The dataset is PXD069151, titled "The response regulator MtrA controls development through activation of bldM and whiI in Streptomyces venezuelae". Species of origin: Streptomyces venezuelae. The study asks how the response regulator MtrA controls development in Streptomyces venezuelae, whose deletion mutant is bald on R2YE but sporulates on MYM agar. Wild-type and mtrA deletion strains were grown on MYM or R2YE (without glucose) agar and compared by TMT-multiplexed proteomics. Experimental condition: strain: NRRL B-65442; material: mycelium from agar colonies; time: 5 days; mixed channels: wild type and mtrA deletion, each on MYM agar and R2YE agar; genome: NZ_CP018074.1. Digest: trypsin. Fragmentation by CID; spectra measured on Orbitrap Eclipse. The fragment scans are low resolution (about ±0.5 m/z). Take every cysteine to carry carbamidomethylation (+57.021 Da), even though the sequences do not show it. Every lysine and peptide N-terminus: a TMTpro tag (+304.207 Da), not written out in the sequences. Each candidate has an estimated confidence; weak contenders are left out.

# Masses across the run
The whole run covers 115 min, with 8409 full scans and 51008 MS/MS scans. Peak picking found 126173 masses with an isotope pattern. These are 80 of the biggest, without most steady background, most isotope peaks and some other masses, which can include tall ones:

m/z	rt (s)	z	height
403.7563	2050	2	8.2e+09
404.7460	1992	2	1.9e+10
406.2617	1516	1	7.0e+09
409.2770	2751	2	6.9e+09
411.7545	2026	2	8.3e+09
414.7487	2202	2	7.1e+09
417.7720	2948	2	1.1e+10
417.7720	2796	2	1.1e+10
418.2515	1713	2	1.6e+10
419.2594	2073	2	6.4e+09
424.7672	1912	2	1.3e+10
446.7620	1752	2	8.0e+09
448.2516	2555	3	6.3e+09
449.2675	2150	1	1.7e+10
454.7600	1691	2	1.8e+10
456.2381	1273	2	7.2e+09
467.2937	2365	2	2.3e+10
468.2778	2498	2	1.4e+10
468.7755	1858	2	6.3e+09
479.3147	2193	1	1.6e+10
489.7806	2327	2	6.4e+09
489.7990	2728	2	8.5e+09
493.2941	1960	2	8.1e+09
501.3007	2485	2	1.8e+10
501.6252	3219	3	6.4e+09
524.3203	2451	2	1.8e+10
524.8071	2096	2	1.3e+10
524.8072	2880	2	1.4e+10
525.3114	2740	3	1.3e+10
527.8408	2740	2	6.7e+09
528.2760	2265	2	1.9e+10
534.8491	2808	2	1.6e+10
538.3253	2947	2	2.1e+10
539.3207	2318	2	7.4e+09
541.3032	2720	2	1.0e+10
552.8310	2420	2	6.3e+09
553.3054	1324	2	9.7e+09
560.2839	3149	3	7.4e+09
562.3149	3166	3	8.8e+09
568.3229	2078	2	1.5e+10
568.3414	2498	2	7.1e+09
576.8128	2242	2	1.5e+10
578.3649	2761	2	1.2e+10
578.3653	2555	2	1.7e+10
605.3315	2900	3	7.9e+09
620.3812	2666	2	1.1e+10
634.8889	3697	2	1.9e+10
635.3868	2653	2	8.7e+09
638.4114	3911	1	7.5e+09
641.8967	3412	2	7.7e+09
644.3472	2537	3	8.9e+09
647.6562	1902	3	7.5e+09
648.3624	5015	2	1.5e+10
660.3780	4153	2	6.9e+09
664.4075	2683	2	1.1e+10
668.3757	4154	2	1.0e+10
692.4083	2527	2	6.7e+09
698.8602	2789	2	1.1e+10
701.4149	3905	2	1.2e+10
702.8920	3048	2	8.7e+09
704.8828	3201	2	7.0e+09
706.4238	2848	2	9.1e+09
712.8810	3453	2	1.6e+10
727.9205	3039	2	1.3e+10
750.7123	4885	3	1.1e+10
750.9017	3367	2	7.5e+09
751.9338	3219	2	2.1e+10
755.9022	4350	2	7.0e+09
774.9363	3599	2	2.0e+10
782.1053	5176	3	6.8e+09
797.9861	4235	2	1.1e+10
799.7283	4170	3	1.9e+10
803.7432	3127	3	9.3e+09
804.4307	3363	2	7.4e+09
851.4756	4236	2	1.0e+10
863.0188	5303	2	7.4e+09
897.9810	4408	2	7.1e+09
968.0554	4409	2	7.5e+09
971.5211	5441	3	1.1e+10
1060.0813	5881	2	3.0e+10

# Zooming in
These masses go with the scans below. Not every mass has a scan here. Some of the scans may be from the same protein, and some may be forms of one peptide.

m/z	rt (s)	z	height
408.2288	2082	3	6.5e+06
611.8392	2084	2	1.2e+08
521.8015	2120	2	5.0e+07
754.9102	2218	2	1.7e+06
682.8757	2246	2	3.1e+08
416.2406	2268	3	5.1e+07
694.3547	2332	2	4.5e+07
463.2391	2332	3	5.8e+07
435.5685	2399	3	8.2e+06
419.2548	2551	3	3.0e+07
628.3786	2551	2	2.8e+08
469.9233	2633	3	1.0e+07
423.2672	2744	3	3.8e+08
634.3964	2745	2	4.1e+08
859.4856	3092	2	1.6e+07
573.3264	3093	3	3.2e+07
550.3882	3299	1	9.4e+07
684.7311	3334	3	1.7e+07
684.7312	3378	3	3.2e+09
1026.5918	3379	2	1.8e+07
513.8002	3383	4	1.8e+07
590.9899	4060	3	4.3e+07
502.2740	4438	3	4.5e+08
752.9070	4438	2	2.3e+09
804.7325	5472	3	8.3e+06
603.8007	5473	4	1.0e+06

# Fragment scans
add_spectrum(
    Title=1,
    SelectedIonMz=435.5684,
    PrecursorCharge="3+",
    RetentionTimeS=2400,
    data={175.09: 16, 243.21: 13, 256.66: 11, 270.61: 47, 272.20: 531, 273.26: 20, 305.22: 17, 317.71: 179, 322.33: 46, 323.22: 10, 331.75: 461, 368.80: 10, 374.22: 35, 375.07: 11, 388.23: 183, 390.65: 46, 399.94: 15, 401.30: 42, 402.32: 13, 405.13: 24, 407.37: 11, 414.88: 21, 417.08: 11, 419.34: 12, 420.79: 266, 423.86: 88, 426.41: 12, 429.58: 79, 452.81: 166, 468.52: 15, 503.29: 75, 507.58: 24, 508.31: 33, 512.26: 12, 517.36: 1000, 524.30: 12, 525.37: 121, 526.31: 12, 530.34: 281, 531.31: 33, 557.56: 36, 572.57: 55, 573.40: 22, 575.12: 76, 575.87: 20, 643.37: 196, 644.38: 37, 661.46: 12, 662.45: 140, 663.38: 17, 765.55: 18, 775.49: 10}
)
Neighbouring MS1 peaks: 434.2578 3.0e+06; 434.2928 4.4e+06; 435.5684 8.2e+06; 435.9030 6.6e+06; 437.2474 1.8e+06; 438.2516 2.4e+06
Assigned peaks:
272.20 y2
322.33 y5²⁺
331.75 b3²⁺
388.23 b4²⁺
401.30 y3
402.32 y3 M+1
452.81 b5²⁺
517.36 b6²⁺
525.37 b2
526.31 b2 M+1
530.34 y4
531.31 y4 M+1
643.37 y5
662.45 b3
663.38 b3 M+1
Assignment: YGHIEEPR
Estimated probability: 99%
From: Aminodeoxyfutalosine synthase (mqnE, A0A5P2DLX0)

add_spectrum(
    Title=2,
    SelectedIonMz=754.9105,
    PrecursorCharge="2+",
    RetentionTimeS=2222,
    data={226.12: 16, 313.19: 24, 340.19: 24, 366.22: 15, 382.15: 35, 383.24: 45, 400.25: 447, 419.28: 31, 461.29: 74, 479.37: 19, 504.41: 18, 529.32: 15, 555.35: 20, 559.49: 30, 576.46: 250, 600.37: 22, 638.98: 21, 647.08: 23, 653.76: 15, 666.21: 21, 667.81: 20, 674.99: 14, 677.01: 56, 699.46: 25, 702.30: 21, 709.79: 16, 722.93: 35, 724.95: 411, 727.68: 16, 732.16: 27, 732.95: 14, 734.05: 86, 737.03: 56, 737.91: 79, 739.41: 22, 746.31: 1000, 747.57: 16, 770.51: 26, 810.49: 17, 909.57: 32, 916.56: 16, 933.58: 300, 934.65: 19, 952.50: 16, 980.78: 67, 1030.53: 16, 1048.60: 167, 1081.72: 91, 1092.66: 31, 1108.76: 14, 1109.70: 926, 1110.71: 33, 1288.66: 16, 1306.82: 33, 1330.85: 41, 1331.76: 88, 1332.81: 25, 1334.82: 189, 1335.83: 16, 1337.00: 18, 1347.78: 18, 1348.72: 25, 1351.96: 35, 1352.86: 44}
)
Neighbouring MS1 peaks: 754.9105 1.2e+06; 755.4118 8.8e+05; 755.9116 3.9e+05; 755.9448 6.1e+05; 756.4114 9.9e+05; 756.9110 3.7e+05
Assigned peaks:
383.24 y3-NH3
400.25 y3
461.29 b1
529.32 y4
555.35 b7²⁺
559.49 b2-NH3
576.46 b2
600.37 y5
699.46 y6
739.41 b3
746.31 prec-H2O²⁺
770.51 y7
810.49 b4
909.57 b5
933.58 y8
934.65 y8 M+1
980.78 b6
1048.60 y9
1081.72 a7
1092.66 b7-NH3
1109.70 b7
1110.71 b7 M+1
1306.82 a9
1334.82 b9
1335.83 b9 M+1
Assignment: RDYAVAEPQR
Estimated probability: 99%
From: Uncharacterized protein (DEJ46_31675, A0A5P2AXZ8)

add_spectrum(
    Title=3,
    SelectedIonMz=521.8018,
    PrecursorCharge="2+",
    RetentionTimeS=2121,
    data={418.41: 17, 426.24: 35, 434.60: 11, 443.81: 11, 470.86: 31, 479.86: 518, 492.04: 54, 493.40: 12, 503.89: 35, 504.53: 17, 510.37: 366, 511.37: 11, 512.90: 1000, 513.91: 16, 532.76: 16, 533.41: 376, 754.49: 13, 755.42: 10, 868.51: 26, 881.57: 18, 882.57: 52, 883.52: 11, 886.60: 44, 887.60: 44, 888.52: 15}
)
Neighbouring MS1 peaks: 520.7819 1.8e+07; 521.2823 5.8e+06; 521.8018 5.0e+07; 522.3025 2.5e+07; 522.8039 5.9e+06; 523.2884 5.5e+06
Assigned peaks: nothing assigned
Assignment: not identified

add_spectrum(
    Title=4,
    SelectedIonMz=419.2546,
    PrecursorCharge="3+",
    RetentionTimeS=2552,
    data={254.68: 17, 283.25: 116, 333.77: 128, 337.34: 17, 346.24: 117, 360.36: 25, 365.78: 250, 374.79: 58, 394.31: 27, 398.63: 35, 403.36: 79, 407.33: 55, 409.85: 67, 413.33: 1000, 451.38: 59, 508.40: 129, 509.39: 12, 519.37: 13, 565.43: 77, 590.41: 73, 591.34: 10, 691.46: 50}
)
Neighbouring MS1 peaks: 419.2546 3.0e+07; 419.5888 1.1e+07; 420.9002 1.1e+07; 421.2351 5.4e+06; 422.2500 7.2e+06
Assigned peaks:
283.25 y3²⁺
333.77 y4²⁺
346.24 b4²⁺
360.36 y5-H2O²⁺
365.78 b5-H2O²⁺
374.79 b5²⁺
394.31 b6-H2O²⁺
403.36 b6²⁺
409.85 y6-H2O²⁺
413.33 prec-H2O³⁺
451.38 y1
508.40 y2
509.39 y2 M+1
519.37 b2
565.43 y3
590.41 b3
591.34 b3 M+1
691.46 b4
Assignment: DVATGGK
Estimated probability: 99%
From: ABC transporter substrate-binding protein (DEJ46_28210, A0A5P2AWG3)

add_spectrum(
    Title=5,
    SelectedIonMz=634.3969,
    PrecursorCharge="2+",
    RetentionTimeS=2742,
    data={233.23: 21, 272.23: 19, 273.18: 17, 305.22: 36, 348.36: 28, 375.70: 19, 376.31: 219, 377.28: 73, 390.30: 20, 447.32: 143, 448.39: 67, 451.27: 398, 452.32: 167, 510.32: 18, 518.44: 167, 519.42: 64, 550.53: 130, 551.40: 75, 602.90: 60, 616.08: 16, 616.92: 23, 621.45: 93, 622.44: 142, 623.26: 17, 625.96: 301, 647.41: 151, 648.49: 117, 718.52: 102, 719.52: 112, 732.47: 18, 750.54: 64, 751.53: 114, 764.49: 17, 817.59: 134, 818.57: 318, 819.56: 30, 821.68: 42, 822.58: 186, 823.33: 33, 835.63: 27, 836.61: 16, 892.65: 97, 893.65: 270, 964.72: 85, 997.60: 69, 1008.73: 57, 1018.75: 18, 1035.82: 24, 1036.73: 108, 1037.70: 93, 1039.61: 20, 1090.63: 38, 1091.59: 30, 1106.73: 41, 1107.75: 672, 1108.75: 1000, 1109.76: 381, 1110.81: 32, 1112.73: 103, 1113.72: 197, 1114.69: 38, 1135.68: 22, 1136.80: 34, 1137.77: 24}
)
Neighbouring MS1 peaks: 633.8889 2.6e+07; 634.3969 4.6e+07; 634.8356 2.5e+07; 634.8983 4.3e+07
Assigned peaks:
348.36 a1
376.31 b1
377.28 b1 M+1
447.32 b2
451.27 y1
452.32 y1 M+1
518.44 b3
519.42 b3 M+1
550.53 y2
621.45 y3
647.41 b4
718.52 b5
750.54 y4
817.59 b6
821.68 y5
892.65 y6
Assignment: AAAEAVK
Estimated probability: 99%
From: Uncharacterized protein (DEJ46_31675, A0A5P2AXZ8)

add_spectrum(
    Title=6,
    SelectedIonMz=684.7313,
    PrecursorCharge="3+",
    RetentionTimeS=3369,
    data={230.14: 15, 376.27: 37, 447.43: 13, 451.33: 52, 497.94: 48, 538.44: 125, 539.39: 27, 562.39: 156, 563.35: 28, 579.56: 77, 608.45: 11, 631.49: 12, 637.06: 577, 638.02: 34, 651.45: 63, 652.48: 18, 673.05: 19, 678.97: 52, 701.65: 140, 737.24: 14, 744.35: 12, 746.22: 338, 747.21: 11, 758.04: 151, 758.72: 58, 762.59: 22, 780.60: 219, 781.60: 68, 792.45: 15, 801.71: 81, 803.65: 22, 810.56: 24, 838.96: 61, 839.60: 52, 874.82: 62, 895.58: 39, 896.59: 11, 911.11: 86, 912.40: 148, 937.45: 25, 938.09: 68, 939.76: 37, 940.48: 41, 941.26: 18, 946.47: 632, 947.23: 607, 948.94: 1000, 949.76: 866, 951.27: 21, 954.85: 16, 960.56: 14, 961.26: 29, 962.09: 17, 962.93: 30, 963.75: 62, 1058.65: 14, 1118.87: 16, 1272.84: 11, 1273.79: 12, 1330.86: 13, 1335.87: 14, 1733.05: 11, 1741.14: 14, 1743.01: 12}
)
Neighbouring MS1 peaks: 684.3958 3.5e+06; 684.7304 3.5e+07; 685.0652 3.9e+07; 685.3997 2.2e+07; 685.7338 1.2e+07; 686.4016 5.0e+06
Assigned peaks:
376.27 b1
451.33 y1
538.44 y2
539.39 y2 M+1
562.39 b3
563.35 b3 M+1
579.56 b5²⁺
637.06 b6²⁺
651.45 y3
652.48 y3 M+1
678.97 prec-H2O³⁺
701.65 b7²⁺
746.22 y7²⁺
758.04 b8²⁺
762.59 y4-H2O
780.60 y4
781.60 y4 M+1
801.71 b9²⁺
803.65 y8²⁺
838.96 y9²⁺
895.58 y5
896.59 y5 M+1
1058.65 y6
1272.84 b6
Assignment: AADKYDELSK
Estimated probability: 99%
From: ABC transporter substrate-binding protein (DEJ46_28210, A0A5P2AWG3)

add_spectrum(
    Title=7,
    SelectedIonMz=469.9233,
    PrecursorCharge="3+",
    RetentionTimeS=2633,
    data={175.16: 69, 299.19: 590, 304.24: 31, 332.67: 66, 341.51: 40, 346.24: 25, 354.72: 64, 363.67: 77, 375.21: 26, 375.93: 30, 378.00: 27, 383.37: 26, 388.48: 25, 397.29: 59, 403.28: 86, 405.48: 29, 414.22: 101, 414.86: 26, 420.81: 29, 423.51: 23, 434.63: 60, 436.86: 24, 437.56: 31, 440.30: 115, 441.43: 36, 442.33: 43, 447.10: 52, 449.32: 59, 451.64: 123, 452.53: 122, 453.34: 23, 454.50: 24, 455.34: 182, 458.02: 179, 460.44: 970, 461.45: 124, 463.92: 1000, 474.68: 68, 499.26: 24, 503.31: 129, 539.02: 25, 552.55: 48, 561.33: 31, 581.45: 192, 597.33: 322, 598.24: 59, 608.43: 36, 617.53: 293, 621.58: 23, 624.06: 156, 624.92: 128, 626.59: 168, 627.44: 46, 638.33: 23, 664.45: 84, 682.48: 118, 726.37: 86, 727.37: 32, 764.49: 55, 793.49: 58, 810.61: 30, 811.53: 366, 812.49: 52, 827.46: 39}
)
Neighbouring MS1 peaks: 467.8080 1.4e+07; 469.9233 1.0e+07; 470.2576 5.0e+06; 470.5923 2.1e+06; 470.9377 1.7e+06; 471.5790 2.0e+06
Assigned peaks:
175.16 y1
299.19 y5²⁺
304.24 y2
403.28 y3
414.22 y7²⁺
440.30 a1
460.44 y4
461.45 y4 M+1
463.92 prec-H2O³⁺
503.31 b6²⁺
581.45 b2
597.33 y5
598.24 y5 M+1
617.53 b8²⁺
664.45 b3-H2O
682.48 b3
726.37 y6
727.37 y6 M+1
793.49 b4-H2O
811.53 b4
812.49 b4 M+1
827.46 y7
Assignment: YLTEHGVER
Estimated probability: 99%
From: Aconitate hydratase (acnA, A0A5P2BJ09) (or a close relative)

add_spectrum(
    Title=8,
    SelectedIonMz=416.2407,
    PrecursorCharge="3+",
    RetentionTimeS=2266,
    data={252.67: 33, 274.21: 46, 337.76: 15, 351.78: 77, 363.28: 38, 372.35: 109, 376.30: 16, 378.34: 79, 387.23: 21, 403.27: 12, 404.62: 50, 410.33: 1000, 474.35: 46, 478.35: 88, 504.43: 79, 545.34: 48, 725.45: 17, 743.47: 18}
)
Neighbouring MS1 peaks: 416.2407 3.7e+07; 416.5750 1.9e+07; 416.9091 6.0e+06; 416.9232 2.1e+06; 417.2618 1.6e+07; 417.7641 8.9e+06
Assigned peaks:
252.67 b2²⁺
274.21 y2
351.78 b4²⁺
363.28 y7-H2O²⁺
372.35 y7²⁺
376.30 b1
378.34 b5-H2O²⁺
387.23 b5²⁺
403.27 y3
410.33 prec-H2O³⁺
474.35 y4
478.35 b7-H2O²⁺
504.43 b2
545.34 y5
743.47 y7
Assignment: AQPTAAEVR
Estimated probability: 99%
From: Uncharacterized protein (DEJ46_31675, A0A5P2AXZ8)

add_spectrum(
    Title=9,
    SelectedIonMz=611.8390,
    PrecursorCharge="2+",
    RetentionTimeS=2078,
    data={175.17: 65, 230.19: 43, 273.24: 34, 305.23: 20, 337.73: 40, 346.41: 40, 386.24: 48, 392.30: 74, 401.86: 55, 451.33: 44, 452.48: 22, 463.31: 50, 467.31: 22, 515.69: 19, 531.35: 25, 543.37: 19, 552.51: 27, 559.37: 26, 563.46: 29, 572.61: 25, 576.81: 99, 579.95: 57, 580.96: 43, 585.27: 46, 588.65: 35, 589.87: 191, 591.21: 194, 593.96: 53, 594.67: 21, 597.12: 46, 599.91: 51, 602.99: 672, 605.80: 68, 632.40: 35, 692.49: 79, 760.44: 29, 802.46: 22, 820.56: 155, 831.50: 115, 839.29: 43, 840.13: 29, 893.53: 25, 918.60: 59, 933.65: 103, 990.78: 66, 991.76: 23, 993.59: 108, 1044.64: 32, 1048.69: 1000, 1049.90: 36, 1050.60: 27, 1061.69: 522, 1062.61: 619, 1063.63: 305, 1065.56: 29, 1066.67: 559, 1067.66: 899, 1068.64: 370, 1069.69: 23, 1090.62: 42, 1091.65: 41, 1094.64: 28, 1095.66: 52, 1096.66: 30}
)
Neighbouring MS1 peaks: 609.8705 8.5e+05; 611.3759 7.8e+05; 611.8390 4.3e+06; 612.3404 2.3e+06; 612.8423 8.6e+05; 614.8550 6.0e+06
Assigned peaks:
175.17 y1
273.24 y2-NH3
386.24 y3-NH3
392.30 b1
463.31 b2
531.35 y4
563.46 a3
602.99 prec-H2O²⁺
632.40 y5
692.49 b4
760.44 y6
802.46 b5-H2O
820.56 b5
831.50 y7
933.65 b6
1048.69 b7
Assignment: SAQTQLDR
Estimated probability: 99%
From: DUF948 domain-containing protein (DEJ46_32575, A0A5P2AYD7)

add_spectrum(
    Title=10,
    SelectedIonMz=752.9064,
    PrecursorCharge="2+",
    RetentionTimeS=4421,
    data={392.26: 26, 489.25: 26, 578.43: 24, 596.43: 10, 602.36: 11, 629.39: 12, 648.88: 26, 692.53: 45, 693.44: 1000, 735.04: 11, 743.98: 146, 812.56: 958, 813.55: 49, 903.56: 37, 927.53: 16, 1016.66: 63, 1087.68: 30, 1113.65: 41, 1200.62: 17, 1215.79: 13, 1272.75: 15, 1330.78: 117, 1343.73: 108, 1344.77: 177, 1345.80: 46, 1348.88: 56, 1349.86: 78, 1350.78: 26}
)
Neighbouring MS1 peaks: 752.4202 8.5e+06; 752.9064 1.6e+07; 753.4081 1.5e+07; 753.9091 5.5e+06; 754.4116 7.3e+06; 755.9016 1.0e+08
Assigned peaks:
392.26 b1
489.25 y4
578.43 b2
602.36 y5
693.44 b3
743.98 prec-H2O²⁺
812.56 y7
813.55 y7 M+1
903.56 b5
927.53 y8
1016.66 b6
1087.68 b7
1113.65 y9
1215.79 b8
1330.78 b9
Assignment: SWDPLLAQDR
Estimated probability: 99%
From: Pyruvate dehydrogenase E1 component (aceE, A0A5P2AXD7)

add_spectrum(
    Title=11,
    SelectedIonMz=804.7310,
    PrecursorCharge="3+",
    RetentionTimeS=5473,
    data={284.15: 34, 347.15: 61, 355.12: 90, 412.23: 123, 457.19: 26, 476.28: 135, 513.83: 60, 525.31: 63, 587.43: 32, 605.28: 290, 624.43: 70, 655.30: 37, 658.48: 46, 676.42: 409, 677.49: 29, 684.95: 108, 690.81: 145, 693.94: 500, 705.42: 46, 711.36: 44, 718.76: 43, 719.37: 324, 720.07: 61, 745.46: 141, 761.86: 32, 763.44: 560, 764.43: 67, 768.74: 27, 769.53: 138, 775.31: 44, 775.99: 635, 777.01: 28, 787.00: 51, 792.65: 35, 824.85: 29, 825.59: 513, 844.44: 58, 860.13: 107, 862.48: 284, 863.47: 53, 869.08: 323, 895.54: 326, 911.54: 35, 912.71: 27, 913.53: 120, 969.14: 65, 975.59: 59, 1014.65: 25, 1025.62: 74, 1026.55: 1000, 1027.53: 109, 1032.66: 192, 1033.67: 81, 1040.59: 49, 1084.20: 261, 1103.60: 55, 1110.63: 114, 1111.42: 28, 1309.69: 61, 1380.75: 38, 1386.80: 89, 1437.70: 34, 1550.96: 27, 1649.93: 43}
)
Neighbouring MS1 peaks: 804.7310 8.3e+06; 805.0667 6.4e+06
Assigned peaks:
347.15 y3
476.28 y4
587.43 y5-H2O
605.28 y5
658.48 y6-H2O
676.42 y6
677.49 y6 M+1
684.95 y14-H2O²⁺
690.81 b9²⁺
693.94 y14²⁺
719.37 b10²⁺
745.46 y7-H2O
763.44 y7
764.43 y7 M+1
775.99 b11²⁺
825.59 b12²⁺
844.44 y8-H2O
860.13 b13-H2O²⁺
862.48 y8
863.47 y8 M+1
869.08 b13²⁺
895.54 b14-H2O²⁺ or b4-H2O
913.53 b4
969.14 b15²⁺
975.59 y9
1014.65 y10-H2O
1026.55 b5
1027.53 b5 M+1
1032.66 y10
1084.20 b17²⁺
1103.60 y11
1110.63 b18-H2O²⁺
1309.69 b8
1380.75 b9
1386.80 y14
1437.70 b10
1550.96 b11
1649.93 b12
Assignment: WCFDIPGEAGLVSAEETAR
Estimated probability: 99%
From: Adenosine deaminase (DEJ46_10940, A0A5P2AMN2)

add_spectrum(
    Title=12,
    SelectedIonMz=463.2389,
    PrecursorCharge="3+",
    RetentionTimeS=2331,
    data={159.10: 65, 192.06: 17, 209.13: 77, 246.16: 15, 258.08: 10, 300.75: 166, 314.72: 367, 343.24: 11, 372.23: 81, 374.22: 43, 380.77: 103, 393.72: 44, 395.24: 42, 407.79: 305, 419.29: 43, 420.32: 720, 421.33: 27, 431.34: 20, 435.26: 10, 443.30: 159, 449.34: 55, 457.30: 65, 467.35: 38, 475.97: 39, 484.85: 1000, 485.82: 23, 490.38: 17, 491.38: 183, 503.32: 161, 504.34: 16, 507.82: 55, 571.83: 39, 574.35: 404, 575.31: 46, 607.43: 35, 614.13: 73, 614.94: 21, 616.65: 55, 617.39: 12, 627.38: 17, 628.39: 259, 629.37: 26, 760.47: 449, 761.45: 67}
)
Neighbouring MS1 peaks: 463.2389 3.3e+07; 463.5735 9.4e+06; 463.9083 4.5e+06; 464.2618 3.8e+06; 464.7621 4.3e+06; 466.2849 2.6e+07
Assigned peaks:
159.10 W immonium
314.72 b3²⁺
374.22 y3
380.77 y6²⁺
407.79 b4²⁺
420.32 b1
421.33 b1 M+1
443.30 b5²⁺
449.34 y7²⁺
484.85 y8²⁺
491.38 b2
503.32 y4
504.34 y4 M+1
507.82 b6²⁺
571.83 b7²⁺
574.35 y5
575.31 y5 M+1
607.43 b8²⁺
628.39 b3
629.37 b3 M+1
760.47 y6
761.45 y6 M+1
Assignment: DAHWAEQAR
Estimated probability: 99%
From: Enoyl-CoA hydratase (DEJ46_06800, A0A5P2ARE5)

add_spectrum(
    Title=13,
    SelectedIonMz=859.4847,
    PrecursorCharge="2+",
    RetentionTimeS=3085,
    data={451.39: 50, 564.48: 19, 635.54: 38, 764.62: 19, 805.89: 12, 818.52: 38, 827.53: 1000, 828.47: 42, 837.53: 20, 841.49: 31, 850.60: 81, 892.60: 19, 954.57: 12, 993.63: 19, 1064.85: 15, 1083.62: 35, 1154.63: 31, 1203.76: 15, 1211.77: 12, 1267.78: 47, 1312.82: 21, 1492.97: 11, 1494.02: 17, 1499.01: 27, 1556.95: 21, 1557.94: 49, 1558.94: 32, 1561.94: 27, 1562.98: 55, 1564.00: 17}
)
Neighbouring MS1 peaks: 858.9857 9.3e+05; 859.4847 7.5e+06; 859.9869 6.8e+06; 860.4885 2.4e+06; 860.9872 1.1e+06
Assigned peaks:
451.39 y1
564.48 y2
635.54 y3
764.62 y4
818.52 y5-NH3
850.60 prec-H2O²⁺
954.57 b7
1083.62 b8
1154.63 b9
1211.77 y9
1267.78 b10
1312.82 y10
Assignment: TTM(+15.99)ATGAEALK
Estimated probability: 99%
From: Aminodeoxyfutalosine synthase (mqnE, A0A5P2DLX0)

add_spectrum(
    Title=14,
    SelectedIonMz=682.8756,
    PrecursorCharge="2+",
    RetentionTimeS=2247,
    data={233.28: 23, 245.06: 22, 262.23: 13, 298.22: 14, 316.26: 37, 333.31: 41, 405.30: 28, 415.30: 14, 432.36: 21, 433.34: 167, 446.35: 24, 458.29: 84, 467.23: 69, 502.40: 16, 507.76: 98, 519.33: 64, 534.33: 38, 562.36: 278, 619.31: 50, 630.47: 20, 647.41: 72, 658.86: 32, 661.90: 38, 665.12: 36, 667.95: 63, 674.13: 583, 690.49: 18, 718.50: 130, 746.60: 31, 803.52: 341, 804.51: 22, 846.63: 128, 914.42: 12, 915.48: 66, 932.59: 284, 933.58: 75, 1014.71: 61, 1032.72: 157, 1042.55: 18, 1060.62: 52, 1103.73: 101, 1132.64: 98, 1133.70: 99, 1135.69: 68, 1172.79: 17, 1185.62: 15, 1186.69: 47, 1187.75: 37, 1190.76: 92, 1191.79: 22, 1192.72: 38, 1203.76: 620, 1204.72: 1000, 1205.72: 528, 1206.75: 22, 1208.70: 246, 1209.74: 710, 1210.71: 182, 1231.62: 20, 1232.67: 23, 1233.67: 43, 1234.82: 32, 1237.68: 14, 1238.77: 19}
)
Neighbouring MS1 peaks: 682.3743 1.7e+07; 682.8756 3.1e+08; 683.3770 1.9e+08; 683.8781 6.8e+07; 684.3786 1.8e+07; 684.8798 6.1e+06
Assigned peaks:
262.23 y2
316.26 y3-NH3
333.31 y3
405.30 a1
415.30 y4-NH3
432.36 y4
433.34 b1
519.33 y5
534.33 a2
562.36 b2
619.31 b3
630.47 y6-NH3
647.41 y6
674.13 prec-H2O²⁺
718.50 b4
746.60 y7
803.52 y8
804.51 y8 M+1
846.63 b5
932.59 y9
933.58 b6
1014.71 b7-H2O
1032.72 b7
1103.73 b8
1172.79 b9-H2O
1190.76 b9
1191.79 b9 M+1
Assignment: QEGVQSVASR
Estimated probability: 99%
From: Winged helix DNA-binding domain-containing protein (DEJ46_18965, A0A5P2ARP2)

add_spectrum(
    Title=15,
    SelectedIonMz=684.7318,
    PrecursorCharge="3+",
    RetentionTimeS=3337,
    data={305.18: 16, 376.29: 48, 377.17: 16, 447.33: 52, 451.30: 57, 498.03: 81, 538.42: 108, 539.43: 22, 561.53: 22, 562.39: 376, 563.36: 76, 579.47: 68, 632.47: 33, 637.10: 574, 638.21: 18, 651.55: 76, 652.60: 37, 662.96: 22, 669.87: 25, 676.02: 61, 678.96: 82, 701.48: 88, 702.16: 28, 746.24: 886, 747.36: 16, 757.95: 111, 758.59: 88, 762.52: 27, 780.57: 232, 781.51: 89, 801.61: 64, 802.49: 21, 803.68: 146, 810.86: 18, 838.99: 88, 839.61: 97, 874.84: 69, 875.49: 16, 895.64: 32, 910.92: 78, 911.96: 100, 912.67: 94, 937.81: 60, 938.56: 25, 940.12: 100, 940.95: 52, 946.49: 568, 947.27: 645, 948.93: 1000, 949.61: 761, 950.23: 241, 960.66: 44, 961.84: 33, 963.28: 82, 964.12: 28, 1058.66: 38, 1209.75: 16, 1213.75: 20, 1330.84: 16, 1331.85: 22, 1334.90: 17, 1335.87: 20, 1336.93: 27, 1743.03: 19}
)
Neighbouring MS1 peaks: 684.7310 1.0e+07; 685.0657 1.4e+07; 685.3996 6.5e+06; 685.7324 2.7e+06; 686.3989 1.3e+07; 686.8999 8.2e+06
Same precursor as scan 6. The peaks in common include that scan's y2, y3, y4, y5, y6, y7²⁺, y8²⁺ and y9²⁺.
Assigned peaks:
376.29 b1
377.17 b1 M+1
447.33 b2
451.30 y1
498.03 b4²⁺ or y7³⁺
538.42 y2
539.43 y2 M+1
562.39 b3
563.36 b3 M+1
579.47 b5²⁺
637.10 b6²⁺
651.55 y3
652.60 y3 M+1
678.96 prec-H2O³⁺
701.48 b7²⁺
746.24 y7²⁺
757.95 b8²⁺
762.52 y4-H2O
780.57 y4
781.51 y4 M+1
801.61 b9²⁺
803.68 y8²⁺
838.99 y9²⁺
895.64 y5
1058.66 y6
Assignment: AADKYDELSK
Estimated probability: 99%
From: ABC transporter substrate-binding protein (DEJ46_28210, A0A5P2AWG3)

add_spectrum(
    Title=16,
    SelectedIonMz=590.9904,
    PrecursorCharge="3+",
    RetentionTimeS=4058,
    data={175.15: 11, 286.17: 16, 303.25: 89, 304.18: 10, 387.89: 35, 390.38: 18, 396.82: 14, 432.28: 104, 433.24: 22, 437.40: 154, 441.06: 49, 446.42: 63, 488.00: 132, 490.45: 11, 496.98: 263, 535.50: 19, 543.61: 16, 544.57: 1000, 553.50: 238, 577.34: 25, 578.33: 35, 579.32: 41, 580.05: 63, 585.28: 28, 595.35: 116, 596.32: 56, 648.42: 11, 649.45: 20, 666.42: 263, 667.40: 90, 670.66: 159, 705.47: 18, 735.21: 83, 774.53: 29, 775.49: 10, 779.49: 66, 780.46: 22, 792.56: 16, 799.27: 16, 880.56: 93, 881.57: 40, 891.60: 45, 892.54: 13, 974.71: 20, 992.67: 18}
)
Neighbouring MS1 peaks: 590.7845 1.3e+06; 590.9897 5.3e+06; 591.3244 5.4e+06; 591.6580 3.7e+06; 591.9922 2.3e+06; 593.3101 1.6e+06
Assigned peaks:
175.15 y1
303.25 y2
432.28 y3
433.24 y3 M+1
437.40 b6-H2O²⁺
441.06 y7²⁺
446.42 b6²⁺
488.00 b7-H2O²⁺
496.98 b7²⁺
544.57 b8-H2O²⁺
553.50 b8²⁺
577.34 y4-H2O
578.33 y4-NH3
580.05 b9-H2O²⁺
585.28 prec-H2O³⁺
595.35 y4
596.32 y4 M+1
649.45 y5-NH3
666.42 y5
667.40 y5 M+1
670.66 b10²⁺
705.47 b4
735.21 b11²⁺
774.53 b5-H2O
775.49 b5-H2O M+1
779.49 y6
780.46 y6 M+1
792.56 b5
880.56 y7
881.57 y7 M+1
891.60 b6
892.54 b6 M+1
974.71 b7-H2O
992.67 b7
Assignment: LSAESVTLAYEQR
Estimated probability: 99%
From: ABC transporter (DEJ46_30935, A0A5P2B2R9)

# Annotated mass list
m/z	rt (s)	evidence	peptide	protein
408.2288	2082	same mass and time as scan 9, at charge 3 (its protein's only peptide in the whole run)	SAQTQLDR	DUF948 domain-containing protein (A0A5P2AYD7) (rests on one peptide)
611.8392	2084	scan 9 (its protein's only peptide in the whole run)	SAQTQLDR	DUF948 domain-containing protein (A0A5P2AYD7) (rests on one peptide)
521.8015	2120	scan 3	no label	-
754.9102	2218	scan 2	RDYAVAEPQR	Uncharacterized protein (A0A5P2AXZ8)
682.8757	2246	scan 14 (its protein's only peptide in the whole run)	QEGVQSVASR	Winged helix DNA-binding domain-containing protein (A0A5P2ARP2) (rests on one peptide)
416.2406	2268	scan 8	AQPTAAEVR	Uncharacterized protein (A0A5P2AXZ8)
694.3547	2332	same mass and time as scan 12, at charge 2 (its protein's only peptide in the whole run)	DAHWAEQAR	Enoyl-CoA hydratase (A0A5P2ARE5) (rests on one peptide)
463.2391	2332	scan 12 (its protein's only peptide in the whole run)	DAHWAEQAR	Enoyl-CoA hydratase (A0A5P2ARE5) (rests on one peptide)
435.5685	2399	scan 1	YGHIEEPR	mqnE
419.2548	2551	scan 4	DVATGGK	ABC transporter substrate-binding protein (A0A5P2AWG3)
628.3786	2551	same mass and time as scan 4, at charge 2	DVATGGK	ABC transporter substrate-binding protein (A0A5P2AWG3)
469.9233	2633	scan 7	YLTEHGVER	acnA (or a close relative)
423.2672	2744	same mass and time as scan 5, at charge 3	AAAEAVK	Uncharacterized protein (A0A5P2AXZ8)
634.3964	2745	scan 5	AAAEAVK	Uncharacterized protein (A0A5P2AXZ8)
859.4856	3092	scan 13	TTM(+15.99)ATGAEALK	mqnE
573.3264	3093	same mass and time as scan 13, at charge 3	TTM(+15.99)ATGAEALK	mqnE
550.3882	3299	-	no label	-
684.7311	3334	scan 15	AADKYDELSK	ABC transporter substrate-binding protein (A0A5P2AWG3)
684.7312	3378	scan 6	AADKYDELSK	ABC transporter substrate-binding protein (A0A5P2AWG3)
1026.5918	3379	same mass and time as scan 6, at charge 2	AADKYDELSK	ABC transporter substrate-binding protein (A0A5P2AWG3)
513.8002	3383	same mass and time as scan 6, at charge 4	AADKYDELSK	ABC transporter substrate-binding protein (A0A5P2AWG3)
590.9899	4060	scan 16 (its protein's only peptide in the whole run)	LSAESVTLAYEQR	ABC transporter (A0A5P2B2R9) (rests on one peptide)
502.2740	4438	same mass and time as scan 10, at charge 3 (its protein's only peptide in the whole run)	SWDPLLAQDR	aceE (rests on one peptide)
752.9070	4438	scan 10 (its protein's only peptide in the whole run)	SWDPLLAQDR	aceE (rests on one peptide)
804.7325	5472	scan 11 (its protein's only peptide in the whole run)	WCFDIPGEAGLVSAEETAR	Adenosine deaminase (A0A5P2AMN2) (rests on one peptide)
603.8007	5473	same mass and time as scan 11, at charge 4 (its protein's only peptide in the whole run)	WCFDIPGEAGLVSAEETAR	Adenosine deaminase (A0A5P2AMN2) (rests on one peptide)

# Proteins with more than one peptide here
- Scans 1 and 13: 2 peptides of Aminodeoxyfutalosine synthase (mqnE, A0A5P2DLX0). These scans cover residues 218-225 and 272-282 of its 387 residues.
- Scans 2, 5 and 8: 3 peptides of Uncharacterized protein (DEJ46_31675, A0A5P2AXZ8). These scans cover residues 5-20 and 96-105 of its 231 residues.
- Scans 4, 6 and 15: 2 peptides of ABC transporter substrate-binding protein (DEJ46_28210, A0A5P2AWG3). These scans cover residues 43-49 and 160-169 of its 345 residues.